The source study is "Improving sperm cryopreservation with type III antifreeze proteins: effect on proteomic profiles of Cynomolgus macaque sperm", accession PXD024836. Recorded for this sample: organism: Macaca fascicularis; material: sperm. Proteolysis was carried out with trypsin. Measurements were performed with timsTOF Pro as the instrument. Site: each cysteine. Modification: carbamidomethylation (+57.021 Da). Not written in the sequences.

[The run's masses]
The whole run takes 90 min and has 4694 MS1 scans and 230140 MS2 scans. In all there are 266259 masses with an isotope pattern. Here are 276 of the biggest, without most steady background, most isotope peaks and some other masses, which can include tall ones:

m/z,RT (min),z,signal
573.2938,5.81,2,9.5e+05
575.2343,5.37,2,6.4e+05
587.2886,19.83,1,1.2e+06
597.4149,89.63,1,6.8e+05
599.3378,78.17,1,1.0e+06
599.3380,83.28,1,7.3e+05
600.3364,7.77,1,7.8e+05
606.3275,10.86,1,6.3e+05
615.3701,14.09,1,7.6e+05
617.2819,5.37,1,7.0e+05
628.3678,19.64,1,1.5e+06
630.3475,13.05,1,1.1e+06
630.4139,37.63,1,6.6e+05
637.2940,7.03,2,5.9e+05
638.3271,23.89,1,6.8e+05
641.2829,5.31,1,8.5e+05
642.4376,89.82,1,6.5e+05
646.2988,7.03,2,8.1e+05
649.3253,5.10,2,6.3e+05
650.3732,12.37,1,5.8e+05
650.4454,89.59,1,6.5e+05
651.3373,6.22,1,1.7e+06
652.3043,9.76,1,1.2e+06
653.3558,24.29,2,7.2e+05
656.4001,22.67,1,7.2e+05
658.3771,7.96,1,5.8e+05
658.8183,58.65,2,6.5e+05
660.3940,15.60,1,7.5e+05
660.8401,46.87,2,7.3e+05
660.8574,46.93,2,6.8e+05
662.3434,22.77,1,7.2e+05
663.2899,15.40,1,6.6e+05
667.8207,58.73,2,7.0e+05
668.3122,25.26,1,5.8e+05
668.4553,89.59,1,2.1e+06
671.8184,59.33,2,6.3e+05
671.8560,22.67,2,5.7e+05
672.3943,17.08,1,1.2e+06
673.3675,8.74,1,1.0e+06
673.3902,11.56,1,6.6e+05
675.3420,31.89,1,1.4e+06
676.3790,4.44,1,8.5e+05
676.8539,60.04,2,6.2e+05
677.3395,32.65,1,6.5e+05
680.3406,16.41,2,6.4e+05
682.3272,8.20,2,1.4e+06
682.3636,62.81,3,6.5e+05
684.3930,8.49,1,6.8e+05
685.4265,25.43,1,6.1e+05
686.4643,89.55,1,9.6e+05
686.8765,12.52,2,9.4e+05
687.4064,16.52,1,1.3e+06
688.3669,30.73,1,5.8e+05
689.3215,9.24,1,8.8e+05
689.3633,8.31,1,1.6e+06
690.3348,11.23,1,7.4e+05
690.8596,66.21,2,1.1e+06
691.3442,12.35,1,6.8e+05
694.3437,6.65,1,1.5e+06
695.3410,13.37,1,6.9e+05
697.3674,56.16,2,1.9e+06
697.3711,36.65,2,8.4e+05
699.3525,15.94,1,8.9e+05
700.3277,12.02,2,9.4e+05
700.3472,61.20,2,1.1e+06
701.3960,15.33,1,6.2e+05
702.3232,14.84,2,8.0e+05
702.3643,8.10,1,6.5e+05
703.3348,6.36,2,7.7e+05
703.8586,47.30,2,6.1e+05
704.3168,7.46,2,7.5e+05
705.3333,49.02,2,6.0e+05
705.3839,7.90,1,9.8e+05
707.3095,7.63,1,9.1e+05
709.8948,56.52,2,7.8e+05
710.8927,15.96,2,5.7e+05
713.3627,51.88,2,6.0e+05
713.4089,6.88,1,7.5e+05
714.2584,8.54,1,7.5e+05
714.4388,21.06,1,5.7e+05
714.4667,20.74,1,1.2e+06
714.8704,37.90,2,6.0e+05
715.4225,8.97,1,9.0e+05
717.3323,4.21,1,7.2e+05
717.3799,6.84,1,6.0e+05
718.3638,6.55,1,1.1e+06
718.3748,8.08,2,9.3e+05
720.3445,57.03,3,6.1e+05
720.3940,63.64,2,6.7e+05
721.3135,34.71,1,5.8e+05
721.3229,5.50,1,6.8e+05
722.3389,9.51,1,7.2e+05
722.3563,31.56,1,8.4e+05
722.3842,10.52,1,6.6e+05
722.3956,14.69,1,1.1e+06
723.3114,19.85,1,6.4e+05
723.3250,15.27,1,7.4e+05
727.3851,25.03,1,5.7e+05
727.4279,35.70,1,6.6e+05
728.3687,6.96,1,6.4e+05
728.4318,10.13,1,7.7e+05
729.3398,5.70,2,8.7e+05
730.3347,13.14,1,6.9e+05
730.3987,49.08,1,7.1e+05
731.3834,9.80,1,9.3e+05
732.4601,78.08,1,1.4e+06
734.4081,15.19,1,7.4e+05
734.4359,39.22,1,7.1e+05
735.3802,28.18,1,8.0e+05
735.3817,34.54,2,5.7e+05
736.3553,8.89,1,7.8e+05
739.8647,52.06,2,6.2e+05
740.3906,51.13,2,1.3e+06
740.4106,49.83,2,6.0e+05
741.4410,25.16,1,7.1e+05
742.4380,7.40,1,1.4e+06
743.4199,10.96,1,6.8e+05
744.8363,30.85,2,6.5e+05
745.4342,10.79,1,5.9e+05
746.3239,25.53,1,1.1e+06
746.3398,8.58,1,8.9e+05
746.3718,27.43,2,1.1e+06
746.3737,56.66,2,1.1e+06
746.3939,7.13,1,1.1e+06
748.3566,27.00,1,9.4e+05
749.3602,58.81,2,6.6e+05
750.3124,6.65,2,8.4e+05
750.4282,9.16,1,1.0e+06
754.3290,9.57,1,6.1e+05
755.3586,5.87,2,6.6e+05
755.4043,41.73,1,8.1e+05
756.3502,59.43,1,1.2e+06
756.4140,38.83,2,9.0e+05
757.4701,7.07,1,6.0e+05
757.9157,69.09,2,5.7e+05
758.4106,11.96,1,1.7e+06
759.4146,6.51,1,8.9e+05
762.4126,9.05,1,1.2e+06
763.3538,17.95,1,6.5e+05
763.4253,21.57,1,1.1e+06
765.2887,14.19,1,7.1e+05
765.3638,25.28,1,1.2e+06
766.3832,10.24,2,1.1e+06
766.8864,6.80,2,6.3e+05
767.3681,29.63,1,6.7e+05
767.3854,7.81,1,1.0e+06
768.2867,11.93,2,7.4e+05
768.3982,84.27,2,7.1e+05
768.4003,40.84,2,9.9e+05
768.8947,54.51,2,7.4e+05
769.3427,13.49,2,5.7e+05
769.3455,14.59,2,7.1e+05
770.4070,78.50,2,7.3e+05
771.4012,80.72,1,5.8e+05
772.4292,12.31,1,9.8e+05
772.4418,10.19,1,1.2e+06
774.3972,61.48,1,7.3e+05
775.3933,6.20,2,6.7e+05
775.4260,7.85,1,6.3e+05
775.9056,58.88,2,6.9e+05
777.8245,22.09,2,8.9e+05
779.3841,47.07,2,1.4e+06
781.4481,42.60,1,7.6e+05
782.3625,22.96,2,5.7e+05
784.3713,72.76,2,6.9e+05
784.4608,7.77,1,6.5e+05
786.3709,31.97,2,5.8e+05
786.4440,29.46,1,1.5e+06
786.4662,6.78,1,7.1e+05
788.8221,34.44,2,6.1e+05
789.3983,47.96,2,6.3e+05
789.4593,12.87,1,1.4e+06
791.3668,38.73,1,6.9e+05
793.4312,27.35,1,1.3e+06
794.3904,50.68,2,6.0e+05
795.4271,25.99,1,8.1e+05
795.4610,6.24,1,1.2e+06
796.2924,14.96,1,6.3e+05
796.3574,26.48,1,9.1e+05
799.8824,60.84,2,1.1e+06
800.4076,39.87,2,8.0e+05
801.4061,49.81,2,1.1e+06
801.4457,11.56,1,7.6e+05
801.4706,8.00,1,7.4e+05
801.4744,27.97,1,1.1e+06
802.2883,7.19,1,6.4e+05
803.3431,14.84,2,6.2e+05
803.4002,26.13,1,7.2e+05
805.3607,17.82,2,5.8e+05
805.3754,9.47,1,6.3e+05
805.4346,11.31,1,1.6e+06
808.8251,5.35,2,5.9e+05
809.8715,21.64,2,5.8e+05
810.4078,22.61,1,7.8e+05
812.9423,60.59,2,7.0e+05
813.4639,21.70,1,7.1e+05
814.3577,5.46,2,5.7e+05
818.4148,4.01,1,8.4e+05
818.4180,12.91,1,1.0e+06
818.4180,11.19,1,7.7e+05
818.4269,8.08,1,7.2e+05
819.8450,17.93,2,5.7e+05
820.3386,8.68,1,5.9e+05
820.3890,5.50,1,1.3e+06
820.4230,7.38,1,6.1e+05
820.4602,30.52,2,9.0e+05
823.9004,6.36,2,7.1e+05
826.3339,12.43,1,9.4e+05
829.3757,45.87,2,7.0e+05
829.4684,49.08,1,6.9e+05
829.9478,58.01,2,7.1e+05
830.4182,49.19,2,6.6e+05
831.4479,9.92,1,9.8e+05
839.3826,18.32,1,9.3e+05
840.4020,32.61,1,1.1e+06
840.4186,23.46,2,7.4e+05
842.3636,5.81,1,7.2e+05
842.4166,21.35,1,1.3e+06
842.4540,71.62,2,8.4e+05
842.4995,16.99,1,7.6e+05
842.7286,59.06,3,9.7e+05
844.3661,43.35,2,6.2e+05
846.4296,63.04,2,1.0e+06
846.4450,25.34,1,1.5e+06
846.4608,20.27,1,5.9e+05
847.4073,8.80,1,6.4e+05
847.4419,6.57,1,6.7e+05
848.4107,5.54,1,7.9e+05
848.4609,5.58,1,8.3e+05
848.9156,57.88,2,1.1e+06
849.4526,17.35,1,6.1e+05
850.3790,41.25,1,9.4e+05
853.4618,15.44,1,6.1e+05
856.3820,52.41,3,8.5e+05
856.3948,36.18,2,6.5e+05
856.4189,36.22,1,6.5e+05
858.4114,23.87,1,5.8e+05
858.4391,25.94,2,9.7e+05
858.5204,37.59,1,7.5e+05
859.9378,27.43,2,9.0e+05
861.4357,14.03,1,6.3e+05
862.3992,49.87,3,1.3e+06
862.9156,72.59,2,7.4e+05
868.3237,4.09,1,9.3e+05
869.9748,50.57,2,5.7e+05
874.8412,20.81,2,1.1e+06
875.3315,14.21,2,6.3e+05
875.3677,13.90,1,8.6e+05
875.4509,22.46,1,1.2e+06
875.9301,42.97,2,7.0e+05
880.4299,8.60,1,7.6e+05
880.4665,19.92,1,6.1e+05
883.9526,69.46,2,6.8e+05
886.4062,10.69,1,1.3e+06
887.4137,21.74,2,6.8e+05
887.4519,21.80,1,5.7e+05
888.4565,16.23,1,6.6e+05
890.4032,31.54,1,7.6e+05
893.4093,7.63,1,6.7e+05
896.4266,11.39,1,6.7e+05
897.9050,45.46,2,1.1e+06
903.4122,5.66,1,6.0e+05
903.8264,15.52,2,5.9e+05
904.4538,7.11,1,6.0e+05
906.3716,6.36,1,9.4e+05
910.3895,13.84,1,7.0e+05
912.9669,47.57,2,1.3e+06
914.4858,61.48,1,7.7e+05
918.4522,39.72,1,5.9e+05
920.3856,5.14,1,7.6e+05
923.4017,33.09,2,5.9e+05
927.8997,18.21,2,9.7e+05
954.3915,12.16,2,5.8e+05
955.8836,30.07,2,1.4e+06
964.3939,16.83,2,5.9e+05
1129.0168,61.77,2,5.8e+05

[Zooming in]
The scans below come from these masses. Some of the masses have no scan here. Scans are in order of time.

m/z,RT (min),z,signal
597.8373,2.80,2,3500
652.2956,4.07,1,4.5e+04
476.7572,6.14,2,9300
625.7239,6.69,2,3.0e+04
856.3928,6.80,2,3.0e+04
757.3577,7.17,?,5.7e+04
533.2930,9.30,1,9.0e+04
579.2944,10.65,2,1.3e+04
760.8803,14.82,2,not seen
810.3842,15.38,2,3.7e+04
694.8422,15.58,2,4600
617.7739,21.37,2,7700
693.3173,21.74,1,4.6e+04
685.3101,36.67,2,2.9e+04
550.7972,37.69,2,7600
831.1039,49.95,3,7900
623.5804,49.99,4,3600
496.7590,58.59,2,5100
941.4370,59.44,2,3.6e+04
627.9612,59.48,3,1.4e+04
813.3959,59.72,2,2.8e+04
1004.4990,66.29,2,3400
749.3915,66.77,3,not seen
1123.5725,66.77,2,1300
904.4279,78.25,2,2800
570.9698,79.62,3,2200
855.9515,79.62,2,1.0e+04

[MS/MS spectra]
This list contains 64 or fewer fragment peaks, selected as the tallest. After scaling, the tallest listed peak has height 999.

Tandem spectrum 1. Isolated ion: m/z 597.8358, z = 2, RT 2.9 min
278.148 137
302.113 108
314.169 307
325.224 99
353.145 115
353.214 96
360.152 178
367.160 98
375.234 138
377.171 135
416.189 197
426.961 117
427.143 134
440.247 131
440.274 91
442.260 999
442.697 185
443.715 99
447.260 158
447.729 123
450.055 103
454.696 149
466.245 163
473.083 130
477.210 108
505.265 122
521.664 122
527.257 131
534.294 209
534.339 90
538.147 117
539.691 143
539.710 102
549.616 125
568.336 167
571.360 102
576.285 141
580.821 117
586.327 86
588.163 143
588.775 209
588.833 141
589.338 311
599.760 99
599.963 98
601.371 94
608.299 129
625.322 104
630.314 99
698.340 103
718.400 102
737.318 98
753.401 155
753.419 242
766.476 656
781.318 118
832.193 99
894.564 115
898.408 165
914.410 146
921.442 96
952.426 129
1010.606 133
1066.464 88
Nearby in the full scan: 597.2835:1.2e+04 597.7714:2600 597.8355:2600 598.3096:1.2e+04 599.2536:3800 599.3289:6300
Identified fragments: 442.26 = y4; 766.48 = y7; 894.56 = y8; 625.32 = b6; 753.42 = b7; 608.30 = b6-NH3; 588.83 = precursor-H2O^2; 440.25 = internal DKPV
Peptide: GQDKPVKPPTK
Confidence: probable, 90%
Other possibilities: nothing close

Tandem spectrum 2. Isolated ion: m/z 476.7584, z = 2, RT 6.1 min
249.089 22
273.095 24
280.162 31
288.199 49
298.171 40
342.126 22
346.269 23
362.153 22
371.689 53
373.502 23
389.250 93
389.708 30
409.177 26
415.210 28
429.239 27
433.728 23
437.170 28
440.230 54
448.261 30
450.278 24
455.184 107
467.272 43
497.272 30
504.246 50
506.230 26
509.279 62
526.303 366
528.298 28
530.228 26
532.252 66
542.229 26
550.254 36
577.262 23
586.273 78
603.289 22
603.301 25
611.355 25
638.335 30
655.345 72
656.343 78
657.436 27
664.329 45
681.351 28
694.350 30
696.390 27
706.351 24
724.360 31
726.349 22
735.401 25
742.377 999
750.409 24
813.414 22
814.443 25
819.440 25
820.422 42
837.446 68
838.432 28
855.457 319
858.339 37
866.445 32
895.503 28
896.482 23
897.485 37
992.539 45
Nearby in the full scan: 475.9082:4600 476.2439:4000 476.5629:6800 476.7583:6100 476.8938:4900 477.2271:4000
Identified fragments: 288.20 = y2; 389.25 = y3; 526.30 = y4; 655.35 = y5; 742.38 = y6; 371.69 = y6^2; 855.46 = y7; 298.17 = b3; 389.71 = b7^2; 509.28 = y4-NH3; 724.36 = y6-H2O; 837.45 = y7-H2O; 838.43 = y7-NH3; 280.16 = b3-H2O; 455.18 = internal SEHT
Peptide: PLSEHTIR
Confidence: secure, 99%
Other possibilities: nothing close

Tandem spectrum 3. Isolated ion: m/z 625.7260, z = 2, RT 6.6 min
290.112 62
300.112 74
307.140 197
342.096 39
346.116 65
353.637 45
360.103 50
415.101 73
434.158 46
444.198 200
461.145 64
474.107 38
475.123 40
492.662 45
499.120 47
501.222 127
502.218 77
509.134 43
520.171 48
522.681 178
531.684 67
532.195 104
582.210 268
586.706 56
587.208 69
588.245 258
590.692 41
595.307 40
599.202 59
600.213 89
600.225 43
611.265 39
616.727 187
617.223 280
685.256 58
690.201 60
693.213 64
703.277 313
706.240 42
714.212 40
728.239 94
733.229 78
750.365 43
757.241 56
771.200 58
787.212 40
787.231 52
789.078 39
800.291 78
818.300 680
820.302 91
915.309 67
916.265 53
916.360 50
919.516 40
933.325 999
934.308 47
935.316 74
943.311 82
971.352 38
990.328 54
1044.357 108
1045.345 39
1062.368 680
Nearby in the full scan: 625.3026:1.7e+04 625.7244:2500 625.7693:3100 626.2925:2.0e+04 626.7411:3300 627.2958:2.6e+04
Identified fragments: 307.14 = y2; 444.20 = y3; 501.22 = y4; 588.25 = y5; 703.28 = y6; 818.30 = y7; 933.33 = y8; 1062.37 = y9; 531.68 = y9^2; 582.21 = y10^2; 290.11 = y2-NH3; 685.26 = y6-H2O; 800.29 = y7-H2O; 915.31 = y8-H2O; 1044.36 = y9-H2O; 1045.35 = y9-NH3; 522.68 = y9-H2O^2; 300.11 = b3-H2O; 616.73 = precursor-H2O^2; 461.15 = internal TEDD; 475.12 = internal EDDD; 617.22 = precursor-H2O^2 iso1
Peptide: STEDDDSGHCK
Confidence: secure, 99%
Other possibilities: nothing close

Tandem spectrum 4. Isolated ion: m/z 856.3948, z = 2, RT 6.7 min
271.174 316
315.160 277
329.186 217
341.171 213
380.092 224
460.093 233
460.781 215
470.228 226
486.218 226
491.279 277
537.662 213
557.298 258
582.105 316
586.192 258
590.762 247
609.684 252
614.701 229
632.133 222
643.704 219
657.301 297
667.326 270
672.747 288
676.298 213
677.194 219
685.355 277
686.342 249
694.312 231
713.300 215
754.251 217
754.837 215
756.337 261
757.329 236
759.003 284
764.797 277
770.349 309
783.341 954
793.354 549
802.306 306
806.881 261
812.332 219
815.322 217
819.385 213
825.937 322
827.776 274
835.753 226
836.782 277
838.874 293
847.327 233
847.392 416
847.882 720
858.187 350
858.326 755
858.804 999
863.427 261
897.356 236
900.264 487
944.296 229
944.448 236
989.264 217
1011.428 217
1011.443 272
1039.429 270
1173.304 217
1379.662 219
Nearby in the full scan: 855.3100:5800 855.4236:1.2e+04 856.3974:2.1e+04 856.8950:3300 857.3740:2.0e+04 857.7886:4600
Identified fragments: 470.23 = y4; 770.35 = y6; 271.17 = b3; 685.36 = b7; 754.84 = b13^2; 783.34 = b14^2; 315.16 = y3-H2O; 667.33 = b7-H2O; 847.39 = precursor-H2O^2; 847.88 = precursor-NH3^2
Peptide: KAAGIDEQENWHEGK
Confidence: probable, 90%
Other possibilities: nothing close

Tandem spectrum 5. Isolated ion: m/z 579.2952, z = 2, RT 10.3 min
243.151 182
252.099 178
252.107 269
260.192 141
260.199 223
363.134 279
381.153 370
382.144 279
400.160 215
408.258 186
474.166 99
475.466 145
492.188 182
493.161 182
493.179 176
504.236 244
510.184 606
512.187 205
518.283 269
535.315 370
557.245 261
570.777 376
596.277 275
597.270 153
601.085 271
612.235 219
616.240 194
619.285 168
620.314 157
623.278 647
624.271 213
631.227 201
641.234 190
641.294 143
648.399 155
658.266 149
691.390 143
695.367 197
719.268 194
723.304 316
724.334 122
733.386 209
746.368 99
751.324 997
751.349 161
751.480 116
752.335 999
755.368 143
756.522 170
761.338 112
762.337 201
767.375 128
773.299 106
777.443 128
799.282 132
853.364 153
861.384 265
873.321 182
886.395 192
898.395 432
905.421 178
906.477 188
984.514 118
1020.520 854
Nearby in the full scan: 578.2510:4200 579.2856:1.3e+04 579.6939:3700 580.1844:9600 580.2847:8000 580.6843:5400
Identified fragments: 260.20 = y2; 535.32 = y4; 648.40 = y5; 777.44 = y6; 906.48 = y7; 1020.52 = y8; 252.11 = b2; 381.15 = b3; 510.18 = b4; 623.28 = b5; 751.35 = b6; 898.40 = b7; 518.28 = y4-NH3; 363.13 = b3-H2O; 492.19 = b4-H2O; 493.16 = b4-NH3; 570.78 = precursor-NH3^2
Peptide: HNEEIQFLK
Confidence: secure, 99%
Other possibilities: nothing close

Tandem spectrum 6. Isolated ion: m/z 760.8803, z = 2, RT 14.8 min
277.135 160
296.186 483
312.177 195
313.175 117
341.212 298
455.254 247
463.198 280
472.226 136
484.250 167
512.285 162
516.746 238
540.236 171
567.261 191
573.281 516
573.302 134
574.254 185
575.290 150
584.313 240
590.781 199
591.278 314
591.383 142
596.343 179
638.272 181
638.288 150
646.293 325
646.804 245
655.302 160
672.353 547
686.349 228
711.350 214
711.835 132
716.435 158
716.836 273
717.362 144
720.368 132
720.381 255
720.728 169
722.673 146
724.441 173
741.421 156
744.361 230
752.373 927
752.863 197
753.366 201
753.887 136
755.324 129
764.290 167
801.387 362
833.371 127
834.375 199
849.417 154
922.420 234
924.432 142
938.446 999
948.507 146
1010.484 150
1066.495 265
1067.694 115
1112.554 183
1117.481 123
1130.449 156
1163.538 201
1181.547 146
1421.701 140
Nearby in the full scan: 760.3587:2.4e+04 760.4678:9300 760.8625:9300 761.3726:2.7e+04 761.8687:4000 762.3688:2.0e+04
Identified fragments: 312.18 = y2; 573.28 = y4; 672.35 = y5; 801.39 = y6; 938.45 = y7; 1066.50 = y9; 590.78 = y10^2; 1421.70 = y12; 711.35 = y12^2; 341.21 = b3; 455.25 = b4; 512.29 = b5; 720.38 = b7; 849.42 = b8; 948.51 = b9; 1163.54 = y10-NH3; 646.29 = y11-NH3^2; 752.37 = precursor-NH3^2
Peptide: VLQNGAHEVFNHR
Confidence: secure, 99%
Other possibilities: nothing close

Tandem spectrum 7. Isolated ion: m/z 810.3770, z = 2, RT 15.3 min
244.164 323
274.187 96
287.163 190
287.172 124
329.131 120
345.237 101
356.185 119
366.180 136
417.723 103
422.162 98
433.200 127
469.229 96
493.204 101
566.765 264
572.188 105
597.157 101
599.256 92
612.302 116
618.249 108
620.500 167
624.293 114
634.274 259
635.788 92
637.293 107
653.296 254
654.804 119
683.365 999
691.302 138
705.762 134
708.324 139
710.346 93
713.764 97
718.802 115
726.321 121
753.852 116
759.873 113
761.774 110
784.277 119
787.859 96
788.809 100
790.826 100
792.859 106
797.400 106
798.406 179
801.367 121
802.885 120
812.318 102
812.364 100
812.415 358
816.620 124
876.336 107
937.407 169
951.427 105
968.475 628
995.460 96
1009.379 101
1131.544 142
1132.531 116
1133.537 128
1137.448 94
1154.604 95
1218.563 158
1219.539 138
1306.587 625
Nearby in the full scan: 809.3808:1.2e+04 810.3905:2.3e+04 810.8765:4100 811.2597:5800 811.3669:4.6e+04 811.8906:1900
Identified fragments: 244.16 = y2; 683.37 = y6; 797.40 = y7; 968.48 = y9; 1131.54 = y10; 1218.56 = y11; 653.30 = y12^2; 937.41 = b10; 951.43 = y9-NH3; 634.27 = b7-H2O; 691.30 = b8-H2O; 801.37 = precursor-H2O^2; 422.16 = internal SYGN
Peptide: GSGISSYGNNPQDVPK
Confidence: probable, 90%
Other possibilities: nothing close

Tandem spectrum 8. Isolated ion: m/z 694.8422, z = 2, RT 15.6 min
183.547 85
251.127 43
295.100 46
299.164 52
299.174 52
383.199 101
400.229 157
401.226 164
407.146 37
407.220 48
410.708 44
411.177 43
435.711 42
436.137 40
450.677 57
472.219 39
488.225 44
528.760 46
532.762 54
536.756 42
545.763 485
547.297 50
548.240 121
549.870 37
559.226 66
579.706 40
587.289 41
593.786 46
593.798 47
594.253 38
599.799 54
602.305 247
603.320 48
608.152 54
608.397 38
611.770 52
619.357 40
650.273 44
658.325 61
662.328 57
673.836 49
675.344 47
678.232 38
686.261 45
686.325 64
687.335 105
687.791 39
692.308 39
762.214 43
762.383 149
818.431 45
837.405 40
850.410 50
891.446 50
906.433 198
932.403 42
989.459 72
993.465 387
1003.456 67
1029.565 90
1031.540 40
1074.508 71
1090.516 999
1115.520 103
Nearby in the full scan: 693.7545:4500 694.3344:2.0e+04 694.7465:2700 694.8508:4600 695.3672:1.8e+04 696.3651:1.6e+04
Identified fragments: 400.23 = y3; 547.30 = y4; 675.34 = y5; 762.38 = y6; 906.43 = y8; 993.47 = y9; 1090.52 = y10; 545.76 = y10^2; 602.31 = y11^2; 299.17 = b3; 989.46 = b10; 383.20 = y3-NH3; 658.33 = y5-NH3; 488.23 = y9-H2O^2; 536.76 = y10-H2O^2; 593.80 = y11-NH3^2; 686.33 = precursor-NH3^2
Peptide: GQLPSGSSQFPQR
Confidence: secure, 99%
Other possibilities: nothing close

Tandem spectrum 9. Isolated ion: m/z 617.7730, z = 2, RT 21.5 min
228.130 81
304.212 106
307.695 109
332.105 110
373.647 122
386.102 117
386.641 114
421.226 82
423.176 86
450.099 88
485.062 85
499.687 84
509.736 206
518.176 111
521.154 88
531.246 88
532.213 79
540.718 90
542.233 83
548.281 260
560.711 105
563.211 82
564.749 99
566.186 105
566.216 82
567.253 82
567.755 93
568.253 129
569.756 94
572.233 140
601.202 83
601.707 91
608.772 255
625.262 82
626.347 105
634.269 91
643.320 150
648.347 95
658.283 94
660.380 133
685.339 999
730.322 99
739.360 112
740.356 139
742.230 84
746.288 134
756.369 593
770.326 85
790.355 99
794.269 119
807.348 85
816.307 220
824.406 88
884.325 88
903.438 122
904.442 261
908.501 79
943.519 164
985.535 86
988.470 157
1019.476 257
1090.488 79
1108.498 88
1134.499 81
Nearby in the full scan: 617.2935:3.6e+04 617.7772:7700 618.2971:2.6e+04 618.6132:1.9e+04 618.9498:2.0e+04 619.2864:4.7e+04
Identified fragments: 548.28 = y4; 685.34 = y5; 756.37 = y6; 903.44 = y7; 509.74 = y8^2; 567.25 = y9^2; 332.11 = b3; 816.31 = b7; 608.77 = precursor-H2O^2; 567.76 = y9^2 iso1; 568.25 = y9^2 iso2
Peptide: TDDFAHEMIR
Confidence: secure, 99%
Other possibilities: nothing close

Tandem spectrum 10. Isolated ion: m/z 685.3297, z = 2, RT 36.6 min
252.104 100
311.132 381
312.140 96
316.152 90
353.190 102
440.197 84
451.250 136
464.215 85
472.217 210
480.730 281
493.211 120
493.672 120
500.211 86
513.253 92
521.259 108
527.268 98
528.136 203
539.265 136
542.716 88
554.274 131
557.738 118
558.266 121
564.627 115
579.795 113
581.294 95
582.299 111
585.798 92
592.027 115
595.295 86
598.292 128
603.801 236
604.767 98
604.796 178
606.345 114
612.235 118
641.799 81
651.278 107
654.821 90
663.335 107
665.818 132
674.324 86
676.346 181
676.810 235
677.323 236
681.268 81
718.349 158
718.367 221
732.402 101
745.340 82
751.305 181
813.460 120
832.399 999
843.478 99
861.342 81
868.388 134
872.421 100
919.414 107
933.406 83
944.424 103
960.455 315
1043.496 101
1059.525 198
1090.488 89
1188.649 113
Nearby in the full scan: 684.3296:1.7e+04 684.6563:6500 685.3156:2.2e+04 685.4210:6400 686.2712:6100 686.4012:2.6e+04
Identified fragments: 581.29 = y5; 718.37 = y6; 832.40 = y7; 960.46 = y8; 480.73 = y8^2; 1059.53 = y9; 603.80 = y10^2; 311.13 = b2; 472.22 = y8-NH3^2; 521.26 = y9-H2O^2; 595.30 = y10-NH3^2; 919.41 = b7-NH3; 676.81 = precursor-NH3^2
Peptide: YFVQNHFTSAR
Confidence: secure, 99%
Other possibilities: nothing close

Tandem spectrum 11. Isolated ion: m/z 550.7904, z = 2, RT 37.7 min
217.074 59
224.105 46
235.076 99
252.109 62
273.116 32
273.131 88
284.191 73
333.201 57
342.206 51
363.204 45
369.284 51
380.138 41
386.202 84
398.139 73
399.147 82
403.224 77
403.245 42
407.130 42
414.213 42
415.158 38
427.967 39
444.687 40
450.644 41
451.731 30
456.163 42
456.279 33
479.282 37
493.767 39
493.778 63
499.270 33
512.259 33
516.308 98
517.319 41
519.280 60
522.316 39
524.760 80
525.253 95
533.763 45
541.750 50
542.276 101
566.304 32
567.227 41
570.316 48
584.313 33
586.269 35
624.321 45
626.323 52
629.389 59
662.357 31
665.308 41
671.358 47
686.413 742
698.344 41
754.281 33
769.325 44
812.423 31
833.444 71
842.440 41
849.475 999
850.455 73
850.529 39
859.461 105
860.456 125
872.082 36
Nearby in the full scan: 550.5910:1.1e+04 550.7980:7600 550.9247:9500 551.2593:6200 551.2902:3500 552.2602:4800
Identified fragments: 403.22 = y3; 516.31 = y4; 629.39 = y5; 686.41 = y6; 849.48 = y7; 493.78 = y8^2; 252.11 = b2; 698.34 = b6; 273.12 = y2-NH3; 386.20 = y3-NH3; 235.08 = b2-NH3; 398.14 = b3-NH3; 542.28 = precursor-NH3^2
Peptide: NHYGLLIDR
Confidence: secure, 99%
Other possibilities: nothing close

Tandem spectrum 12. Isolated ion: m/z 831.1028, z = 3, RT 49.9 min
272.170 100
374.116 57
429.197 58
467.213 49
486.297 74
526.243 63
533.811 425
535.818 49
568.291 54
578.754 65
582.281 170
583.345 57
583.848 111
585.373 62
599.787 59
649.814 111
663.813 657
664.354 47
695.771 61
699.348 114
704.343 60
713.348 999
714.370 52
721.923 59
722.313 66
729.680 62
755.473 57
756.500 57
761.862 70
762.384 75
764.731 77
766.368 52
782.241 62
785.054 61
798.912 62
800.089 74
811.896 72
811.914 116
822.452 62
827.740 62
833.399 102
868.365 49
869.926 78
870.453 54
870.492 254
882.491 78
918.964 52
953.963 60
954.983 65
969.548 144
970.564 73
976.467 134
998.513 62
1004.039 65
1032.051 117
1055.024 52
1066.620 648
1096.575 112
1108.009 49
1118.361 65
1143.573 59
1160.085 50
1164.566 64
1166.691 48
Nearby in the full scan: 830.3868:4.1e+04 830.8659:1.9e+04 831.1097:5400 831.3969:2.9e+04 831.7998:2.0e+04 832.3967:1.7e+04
Identified fragments: 272.17 = y2; 486.30 = y4; 585.37 = y5; 755.47 = y7; 870.49 = y8; 969.55 = y9; 1066.62 = y10; 533.81 = y10^2; 583.35 = y11^2; 1032.05 = y19^2; 1096.58 = y20^2; 429.20 = b4; 582.28 = b11^2; 663.81 = b12^2; 713.35 = b13^2; 761.86 = b14^2; 953.96 = b18^2; 704.34 = b13-H2O^2
Peptide: VAEEGDKPSHLYVPVDVAVTLPR
Confidence: probable, 90%
Other possibilities: nothing close

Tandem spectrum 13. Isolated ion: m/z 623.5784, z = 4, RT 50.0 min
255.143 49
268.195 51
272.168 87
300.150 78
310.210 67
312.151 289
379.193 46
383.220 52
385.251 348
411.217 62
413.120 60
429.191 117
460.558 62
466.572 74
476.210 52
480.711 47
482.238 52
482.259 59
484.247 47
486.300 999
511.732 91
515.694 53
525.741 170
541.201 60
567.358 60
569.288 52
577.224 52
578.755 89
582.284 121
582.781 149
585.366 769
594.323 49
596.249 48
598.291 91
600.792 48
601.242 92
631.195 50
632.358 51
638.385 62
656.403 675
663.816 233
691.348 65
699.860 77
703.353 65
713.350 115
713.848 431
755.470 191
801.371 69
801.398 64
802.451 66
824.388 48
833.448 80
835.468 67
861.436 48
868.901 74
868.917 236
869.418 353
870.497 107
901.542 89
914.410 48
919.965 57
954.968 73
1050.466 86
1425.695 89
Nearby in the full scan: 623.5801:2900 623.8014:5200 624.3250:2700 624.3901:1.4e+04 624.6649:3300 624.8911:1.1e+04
The same neutral mass as scan 12, at another charge and at about the same time. Recurring here: that scan's b11^2, b12^2, b13^2, y2, y4, y5, y7 and y8.
Identified fragments: 272.17 = y2; 385.25 = y3; 486.30 = y4; 585.37 = y5; 656.40 = y6; 755.47 = y7; 870.50 = y8; 833.45 = y15^2; 300.15 = b3; 429.19 = b4; 601.24 = b6; 1050.47 = b10; 525.74 = b10^2; 582.28 = b11^2; 663.82 = b12^2; 1425.70 = b13; 713.35 = b13^2; 868.92 = b16^2; 255.14 = y2-NH3; 567.36 = y5-H2O; 638.39 = y6-H2O; 312.15 = internal PVD; 411.22 = internal VPVD; 482.26 = internal PVDVA; 598.29 = internal PSHLY; 582.78 = b11^2 iso1; 869.42 = b16^2 iso1
Peptide: VAEEGDKPSHLYVPVDVAVTLPR
Confidence: secure, 99%
Other possibilities: nothing close

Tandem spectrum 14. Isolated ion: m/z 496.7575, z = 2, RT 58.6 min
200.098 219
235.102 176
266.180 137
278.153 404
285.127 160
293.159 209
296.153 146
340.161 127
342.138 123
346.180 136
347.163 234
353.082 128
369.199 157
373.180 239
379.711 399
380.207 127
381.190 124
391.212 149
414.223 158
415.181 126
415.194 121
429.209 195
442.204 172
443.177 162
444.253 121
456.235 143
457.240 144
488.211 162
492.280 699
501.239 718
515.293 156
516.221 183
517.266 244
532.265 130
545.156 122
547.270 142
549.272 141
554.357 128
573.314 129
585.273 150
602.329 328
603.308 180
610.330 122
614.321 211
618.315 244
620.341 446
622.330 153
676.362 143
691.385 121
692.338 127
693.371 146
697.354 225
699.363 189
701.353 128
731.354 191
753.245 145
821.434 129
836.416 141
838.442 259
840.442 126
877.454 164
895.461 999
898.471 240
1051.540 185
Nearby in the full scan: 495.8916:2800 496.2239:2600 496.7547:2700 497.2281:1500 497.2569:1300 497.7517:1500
Identified fragments: 278.15 = y2; 492.28 = y4; 620.34 = y5; 691.39 = y6; 838.44 = y7; 895.46 = y8; 373.18 = b4; 501.24 = b5; 614.32 = b6; 602.33 = y5-H2O; 603.31 = y5-NH3; 821.43 = y7-NH3; 877.45 = y8-H2O; 697.35 = b7-H2O
Peptide: PGFAQLTMK
Confidence: secure, 99%
Other possibilities: nothing close

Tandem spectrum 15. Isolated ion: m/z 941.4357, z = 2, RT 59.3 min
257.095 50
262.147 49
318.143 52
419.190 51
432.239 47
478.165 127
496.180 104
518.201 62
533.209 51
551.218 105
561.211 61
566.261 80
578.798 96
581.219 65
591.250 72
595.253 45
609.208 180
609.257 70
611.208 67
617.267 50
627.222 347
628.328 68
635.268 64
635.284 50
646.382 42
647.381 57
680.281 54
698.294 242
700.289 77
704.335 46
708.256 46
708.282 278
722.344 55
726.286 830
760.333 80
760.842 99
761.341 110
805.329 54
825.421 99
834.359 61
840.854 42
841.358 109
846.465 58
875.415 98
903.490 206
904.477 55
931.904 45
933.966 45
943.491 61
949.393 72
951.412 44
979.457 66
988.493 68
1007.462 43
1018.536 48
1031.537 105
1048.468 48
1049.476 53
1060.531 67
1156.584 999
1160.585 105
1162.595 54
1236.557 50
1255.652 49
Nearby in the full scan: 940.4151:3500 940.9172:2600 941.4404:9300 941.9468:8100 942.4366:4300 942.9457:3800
Identified fragments: 262.15 = y2; 875.42 = y7; 988.49 = y8; 1156.58 = y10; 578.80 = y10^2; 1255.65 = y11; 628.33 = y11^2; 496.18 = b4; 627.22 = b5; 726.29 = b6; 1007.46 = b9; 478.17 = b4-H2O; 609.21 = b5-H2O; 708.28 = b6-H2O; 805.33 = b7-H2O; 698.29 = a6; 318.14 = internal SMV
Peptide: TCFSMVPALQQELDSR
Confidence: probable, 90%
Other possibilities: nothing close

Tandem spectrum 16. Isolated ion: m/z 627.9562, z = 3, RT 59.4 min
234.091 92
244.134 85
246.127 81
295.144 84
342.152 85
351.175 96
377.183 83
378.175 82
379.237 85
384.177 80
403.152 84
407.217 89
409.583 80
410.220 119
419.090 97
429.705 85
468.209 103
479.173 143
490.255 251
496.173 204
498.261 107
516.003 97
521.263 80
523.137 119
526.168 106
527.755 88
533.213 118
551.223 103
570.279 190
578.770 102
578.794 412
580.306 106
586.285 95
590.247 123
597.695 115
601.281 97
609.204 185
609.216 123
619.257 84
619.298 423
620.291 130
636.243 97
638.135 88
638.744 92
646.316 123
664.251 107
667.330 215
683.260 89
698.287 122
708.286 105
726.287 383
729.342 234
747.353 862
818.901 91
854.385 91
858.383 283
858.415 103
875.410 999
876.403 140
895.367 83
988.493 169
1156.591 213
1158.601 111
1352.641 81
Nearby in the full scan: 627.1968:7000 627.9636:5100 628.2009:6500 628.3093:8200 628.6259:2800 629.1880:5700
Same neutral mass as scan 15, in a different charge state and at about the same time. The peaks in common include that scan's b6, y7, y8, y10 and y10^2.
Identified fragments: 490.26 = y4; 619.30 = y5; 747.35 = y6; 875.41 = y7; 988.49 = y8; 1156.59 = y10; 578.79 = y10^2; 726.29 = b6; 244.13 = y2-H2O; 601.28 = y5-H2O; 729.34 = y6-H2O; 858.38 = y7-NH3; 521.26 = y9-H2O^2; 570.28 = y10-NH3^2; 609.22 = b5-H2O; 234.09 = a2; 698.29 = a6; 667.33 = internal PALQQE
Peptide: TCFSMVPALQQELDSR
Confidence: probable, 90%
Other possibilities: nothing close

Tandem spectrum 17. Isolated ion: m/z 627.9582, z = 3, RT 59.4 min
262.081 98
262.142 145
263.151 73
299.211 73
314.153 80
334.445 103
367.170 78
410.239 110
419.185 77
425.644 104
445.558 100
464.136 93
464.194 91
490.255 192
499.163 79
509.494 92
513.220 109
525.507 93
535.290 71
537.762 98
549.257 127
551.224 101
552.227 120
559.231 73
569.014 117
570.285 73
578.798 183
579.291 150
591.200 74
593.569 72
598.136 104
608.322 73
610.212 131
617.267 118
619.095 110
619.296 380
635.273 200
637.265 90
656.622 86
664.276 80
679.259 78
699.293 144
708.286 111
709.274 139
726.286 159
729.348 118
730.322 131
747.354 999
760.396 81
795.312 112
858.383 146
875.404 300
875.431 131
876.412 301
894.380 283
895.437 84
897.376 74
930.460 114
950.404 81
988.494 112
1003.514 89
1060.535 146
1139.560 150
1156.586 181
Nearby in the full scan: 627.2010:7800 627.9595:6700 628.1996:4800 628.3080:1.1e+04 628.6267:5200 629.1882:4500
Same neutral mass as scan 15, in a different charge state and at about the same time. The peaks in common include that scan's b6, y7, y8, y10 and y10^2.
Identified fragments: 490.26 = y4; 619.30 = y5; 747.35 = y6; 875.40 = y7; 988.49 = y8; 1156.59 = y10; 578.80 = y10^2; 262.08 = b2; 726.29 = b6; 894.38 = b8; 729.35 = y6-H2O; 730.32 = y6-NH3; 858.38 = y7-NH3; 1139.56 = y10-NH3; 570.29 = y10-NH3^2; 708.29 = b6-H2O; 876.41 = y7 iso1
Peptide: TCFSMVPALQQELDSR
Confidence: probable, 90%
Other possibilities: nothing close

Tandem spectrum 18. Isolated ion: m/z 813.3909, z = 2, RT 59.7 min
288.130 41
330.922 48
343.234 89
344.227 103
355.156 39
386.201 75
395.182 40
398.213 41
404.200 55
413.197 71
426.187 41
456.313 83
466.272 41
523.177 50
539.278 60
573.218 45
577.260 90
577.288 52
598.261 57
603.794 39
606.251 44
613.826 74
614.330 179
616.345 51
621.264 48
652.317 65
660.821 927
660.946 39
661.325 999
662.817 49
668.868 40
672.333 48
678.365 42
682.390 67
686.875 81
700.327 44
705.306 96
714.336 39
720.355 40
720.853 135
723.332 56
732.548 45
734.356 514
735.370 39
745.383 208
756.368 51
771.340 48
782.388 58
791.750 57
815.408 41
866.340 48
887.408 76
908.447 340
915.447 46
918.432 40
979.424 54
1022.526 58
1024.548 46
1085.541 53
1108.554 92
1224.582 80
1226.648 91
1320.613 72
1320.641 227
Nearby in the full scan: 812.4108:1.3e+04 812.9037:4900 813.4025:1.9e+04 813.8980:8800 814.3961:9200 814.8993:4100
Identified fragments: 343.23 = y3; 456.31 = y4; 616.35 = y5; 745.38 = y6; 908.45 = y7; 1108.55 = y9; 1320.64 = y11; 660.82 = y11^2; 734.36 = y12^2; 652.32 = y11-NH3^2; 288.13 = b3-H2O; 700.33 = b7-H2O; 413.20 = internal PDSL; 705.31 = internal PDSLYE; 661.33 = y11^2 iso1
Peptide: SAFPDSLYECLPVK
Confidence: secure, 99%
Other possibilities: nothing close

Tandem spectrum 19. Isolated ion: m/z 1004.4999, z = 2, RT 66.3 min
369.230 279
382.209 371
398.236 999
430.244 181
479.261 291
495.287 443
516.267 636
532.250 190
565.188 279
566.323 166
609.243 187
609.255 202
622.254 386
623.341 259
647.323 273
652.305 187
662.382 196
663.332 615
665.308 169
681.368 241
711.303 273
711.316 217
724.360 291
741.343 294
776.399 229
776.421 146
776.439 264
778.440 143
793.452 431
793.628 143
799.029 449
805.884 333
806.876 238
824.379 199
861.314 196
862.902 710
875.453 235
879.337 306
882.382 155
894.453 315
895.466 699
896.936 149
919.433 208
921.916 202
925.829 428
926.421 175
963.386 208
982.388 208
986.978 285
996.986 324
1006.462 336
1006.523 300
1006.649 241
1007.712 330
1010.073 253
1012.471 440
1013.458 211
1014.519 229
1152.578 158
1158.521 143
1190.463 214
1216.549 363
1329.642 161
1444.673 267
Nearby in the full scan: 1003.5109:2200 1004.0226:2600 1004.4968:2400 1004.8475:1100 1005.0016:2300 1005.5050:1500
Identified fragments: 609.26 = y5; 1158.52 = y10; 805.88 = y15^2; 862.90 = y16^2; 398.24 = b4; 495.29 = b5; 566.32 = b6; 793.45 = b8; 663.33 = b7-NH3; 776.42 = b8-NH3
Peptide: LGINPANIGFSTLTMESDK
Confidence: favoured, 80%
Other possibilities: nothing close

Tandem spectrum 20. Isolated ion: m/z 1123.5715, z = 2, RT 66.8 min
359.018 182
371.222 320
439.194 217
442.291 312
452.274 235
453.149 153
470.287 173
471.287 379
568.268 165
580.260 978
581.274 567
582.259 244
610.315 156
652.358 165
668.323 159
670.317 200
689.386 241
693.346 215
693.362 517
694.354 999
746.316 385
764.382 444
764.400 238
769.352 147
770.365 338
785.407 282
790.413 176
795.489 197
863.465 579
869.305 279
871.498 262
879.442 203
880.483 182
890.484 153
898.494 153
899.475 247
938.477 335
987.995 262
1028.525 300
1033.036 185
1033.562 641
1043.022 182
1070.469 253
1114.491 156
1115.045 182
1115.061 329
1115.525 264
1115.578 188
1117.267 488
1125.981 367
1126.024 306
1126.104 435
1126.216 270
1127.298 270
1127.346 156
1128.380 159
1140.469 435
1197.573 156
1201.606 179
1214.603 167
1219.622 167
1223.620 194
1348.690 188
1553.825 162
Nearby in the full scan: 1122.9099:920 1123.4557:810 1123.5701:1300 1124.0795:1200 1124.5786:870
Identified fragments: 693.36 = y6; 764.40 = y7; 863.47 = y8; 1033.56 = y10; 1219.62 = y12; 610.32 = y12^2; 1348.69 = y13; 938.48 = y18^2; 988.00 = y19^2; 371.22 = b4; 470.29 = b5; 785.41 = b8; 898.49 = b9; 1553.83 = b16; 1201.61 = y12-H2O; 880.48 = b9-H2O; 1115.06 = precursor-NH3^2
Peptide: ALSVVSNNIEGEGLVALSQSMK
Confidence: probable, 90%
Other possibilities: nothing close

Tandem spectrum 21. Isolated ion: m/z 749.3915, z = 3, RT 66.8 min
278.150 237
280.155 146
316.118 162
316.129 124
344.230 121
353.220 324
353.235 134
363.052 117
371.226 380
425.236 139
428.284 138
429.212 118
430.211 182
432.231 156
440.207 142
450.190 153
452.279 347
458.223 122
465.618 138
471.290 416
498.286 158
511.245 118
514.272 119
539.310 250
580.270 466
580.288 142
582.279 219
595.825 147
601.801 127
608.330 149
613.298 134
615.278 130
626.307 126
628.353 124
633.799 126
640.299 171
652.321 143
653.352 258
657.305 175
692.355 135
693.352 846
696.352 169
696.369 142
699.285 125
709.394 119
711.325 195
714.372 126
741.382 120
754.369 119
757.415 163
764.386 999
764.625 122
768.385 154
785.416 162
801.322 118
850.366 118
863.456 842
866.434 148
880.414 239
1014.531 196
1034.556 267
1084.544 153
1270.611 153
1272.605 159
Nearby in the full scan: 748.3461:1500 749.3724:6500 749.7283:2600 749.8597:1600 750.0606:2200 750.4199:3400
The same neutral mass as scan 20, in a different charge state and at about the same time. The peaks in common include scan 20's b4, y6, y7 and y8.
Identified fragments: 278.15 = y2; 580.27 = y5; 693.35 = y6; 764.39 = y7; 863.46 = y8; 432.23 = y8^2; 371.23 = b4; 1084.54 = b11; 1270.61 = b13; 601.80 = y12-NH3^2; 880.41 = y17-NH3^2; 452.28 = b5-H2O; 539.31 = b6-H2O; 653.35 = b7-H2O; 768.39 = b8-NH3
Peptide: ALSVVSNNIEGEGLVALSQSMK
Confidence: probable, 90%
Other possibilities: nothing close

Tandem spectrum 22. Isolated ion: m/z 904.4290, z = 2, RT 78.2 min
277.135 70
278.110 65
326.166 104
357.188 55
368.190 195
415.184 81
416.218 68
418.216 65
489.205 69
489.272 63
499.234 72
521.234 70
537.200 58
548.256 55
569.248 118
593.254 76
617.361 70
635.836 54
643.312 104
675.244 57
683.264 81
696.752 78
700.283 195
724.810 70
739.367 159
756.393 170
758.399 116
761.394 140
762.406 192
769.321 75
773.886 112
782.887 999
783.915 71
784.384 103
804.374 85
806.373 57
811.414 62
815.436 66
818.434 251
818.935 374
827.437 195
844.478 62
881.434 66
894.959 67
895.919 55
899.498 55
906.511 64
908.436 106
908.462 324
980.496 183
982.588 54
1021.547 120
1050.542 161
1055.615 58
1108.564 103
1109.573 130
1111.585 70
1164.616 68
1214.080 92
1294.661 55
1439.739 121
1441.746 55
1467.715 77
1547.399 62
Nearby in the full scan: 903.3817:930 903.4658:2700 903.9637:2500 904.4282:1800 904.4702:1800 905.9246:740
Identified fragments: 416.22 = y4; 761.39 = y7; 908.46 = y8; 1021.55 = y9; 1108.56 = y10; 1467.72 = y13; 782.89 = y14^2; 569.25 = b5; 700.28 = b6; 643.31 = y6-NH3; 773.89 = y14-H2O^2; 683.26 = b6-NH3; 769.32 = b7-H2O; 895.92 = precursor-NH3^2; 326.17 = internal PLD; 1109.57 = y10 iso1
Peptide: NEPLDMSLFTLMGSPR
Confidence: secure, 99%
Other possibilities: nothing close

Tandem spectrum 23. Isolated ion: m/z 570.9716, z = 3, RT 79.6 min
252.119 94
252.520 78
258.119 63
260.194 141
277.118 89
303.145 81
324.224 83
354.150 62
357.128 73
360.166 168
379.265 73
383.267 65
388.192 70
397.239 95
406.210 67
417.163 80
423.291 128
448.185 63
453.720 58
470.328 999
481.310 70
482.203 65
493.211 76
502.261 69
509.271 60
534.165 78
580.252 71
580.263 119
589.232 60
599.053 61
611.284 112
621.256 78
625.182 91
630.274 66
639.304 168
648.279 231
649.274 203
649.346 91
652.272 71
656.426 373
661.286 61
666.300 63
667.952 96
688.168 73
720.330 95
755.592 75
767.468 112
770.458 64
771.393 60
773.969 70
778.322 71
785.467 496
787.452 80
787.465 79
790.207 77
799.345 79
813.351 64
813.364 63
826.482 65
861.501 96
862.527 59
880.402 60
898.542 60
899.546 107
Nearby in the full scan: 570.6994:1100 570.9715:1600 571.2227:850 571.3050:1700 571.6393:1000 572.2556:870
Identified fragments: 260.19 = y2; 470.33 = y4; 656.43 = y6; 785.47 = y7; 303.15 = b2; 813.35 = b6; 648.28 = b5-H2O; 324.22 = internal PLL; 397.24 = internal SVPL; 423.29 = internal VPLL
Peptide: K[+43.0058]MFESFIESVPLLK
Confidence: probable, 90%
Other possibilities: nothing close

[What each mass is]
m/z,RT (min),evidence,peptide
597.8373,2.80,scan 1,GQDKPVKPPTK
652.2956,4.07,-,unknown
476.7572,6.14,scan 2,PLSEHTIR
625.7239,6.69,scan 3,STEDDDSGHCK
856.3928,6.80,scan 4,KAAGIDEQENWHEGK
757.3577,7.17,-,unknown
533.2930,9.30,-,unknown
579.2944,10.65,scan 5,HNEEIQFLK
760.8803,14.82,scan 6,VLQNGAHEVFNHR
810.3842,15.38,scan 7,GSGISSYGNNPQDVPK
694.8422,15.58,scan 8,GQLPSGSSQFPQR
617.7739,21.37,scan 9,TDDFAHEMIR
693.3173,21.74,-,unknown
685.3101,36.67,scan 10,YFVQNHFTSAR
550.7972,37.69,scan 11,NHYGLLIDR
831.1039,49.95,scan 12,VAEEGDKPSHLYVPVDVAVTLPR
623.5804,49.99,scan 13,VAEEGDKPSHLYVPVDVAVTLPR
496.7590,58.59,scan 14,PGFAQLTMK
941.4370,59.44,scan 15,TCFSMVPALQQELDSR
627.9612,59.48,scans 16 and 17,TCFSMVPALQQELDSR
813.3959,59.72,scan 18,SAFPDSLYECLPVK
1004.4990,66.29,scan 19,LGINPANIGFSTLTMESDK (uncertain)
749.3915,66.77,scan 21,ALSVVSNNIEGEGLVALSQSMK
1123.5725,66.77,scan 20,ALSVVSNNIEGEGLVALSQSMK
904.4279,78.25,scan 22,NEPLDMSLFTLMGSPR
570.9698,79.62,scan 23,K[+43.0058]MFESFIESVPLLK
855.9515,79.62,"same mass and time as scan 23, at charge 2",K[+43.0058]MFESFIESVPLLK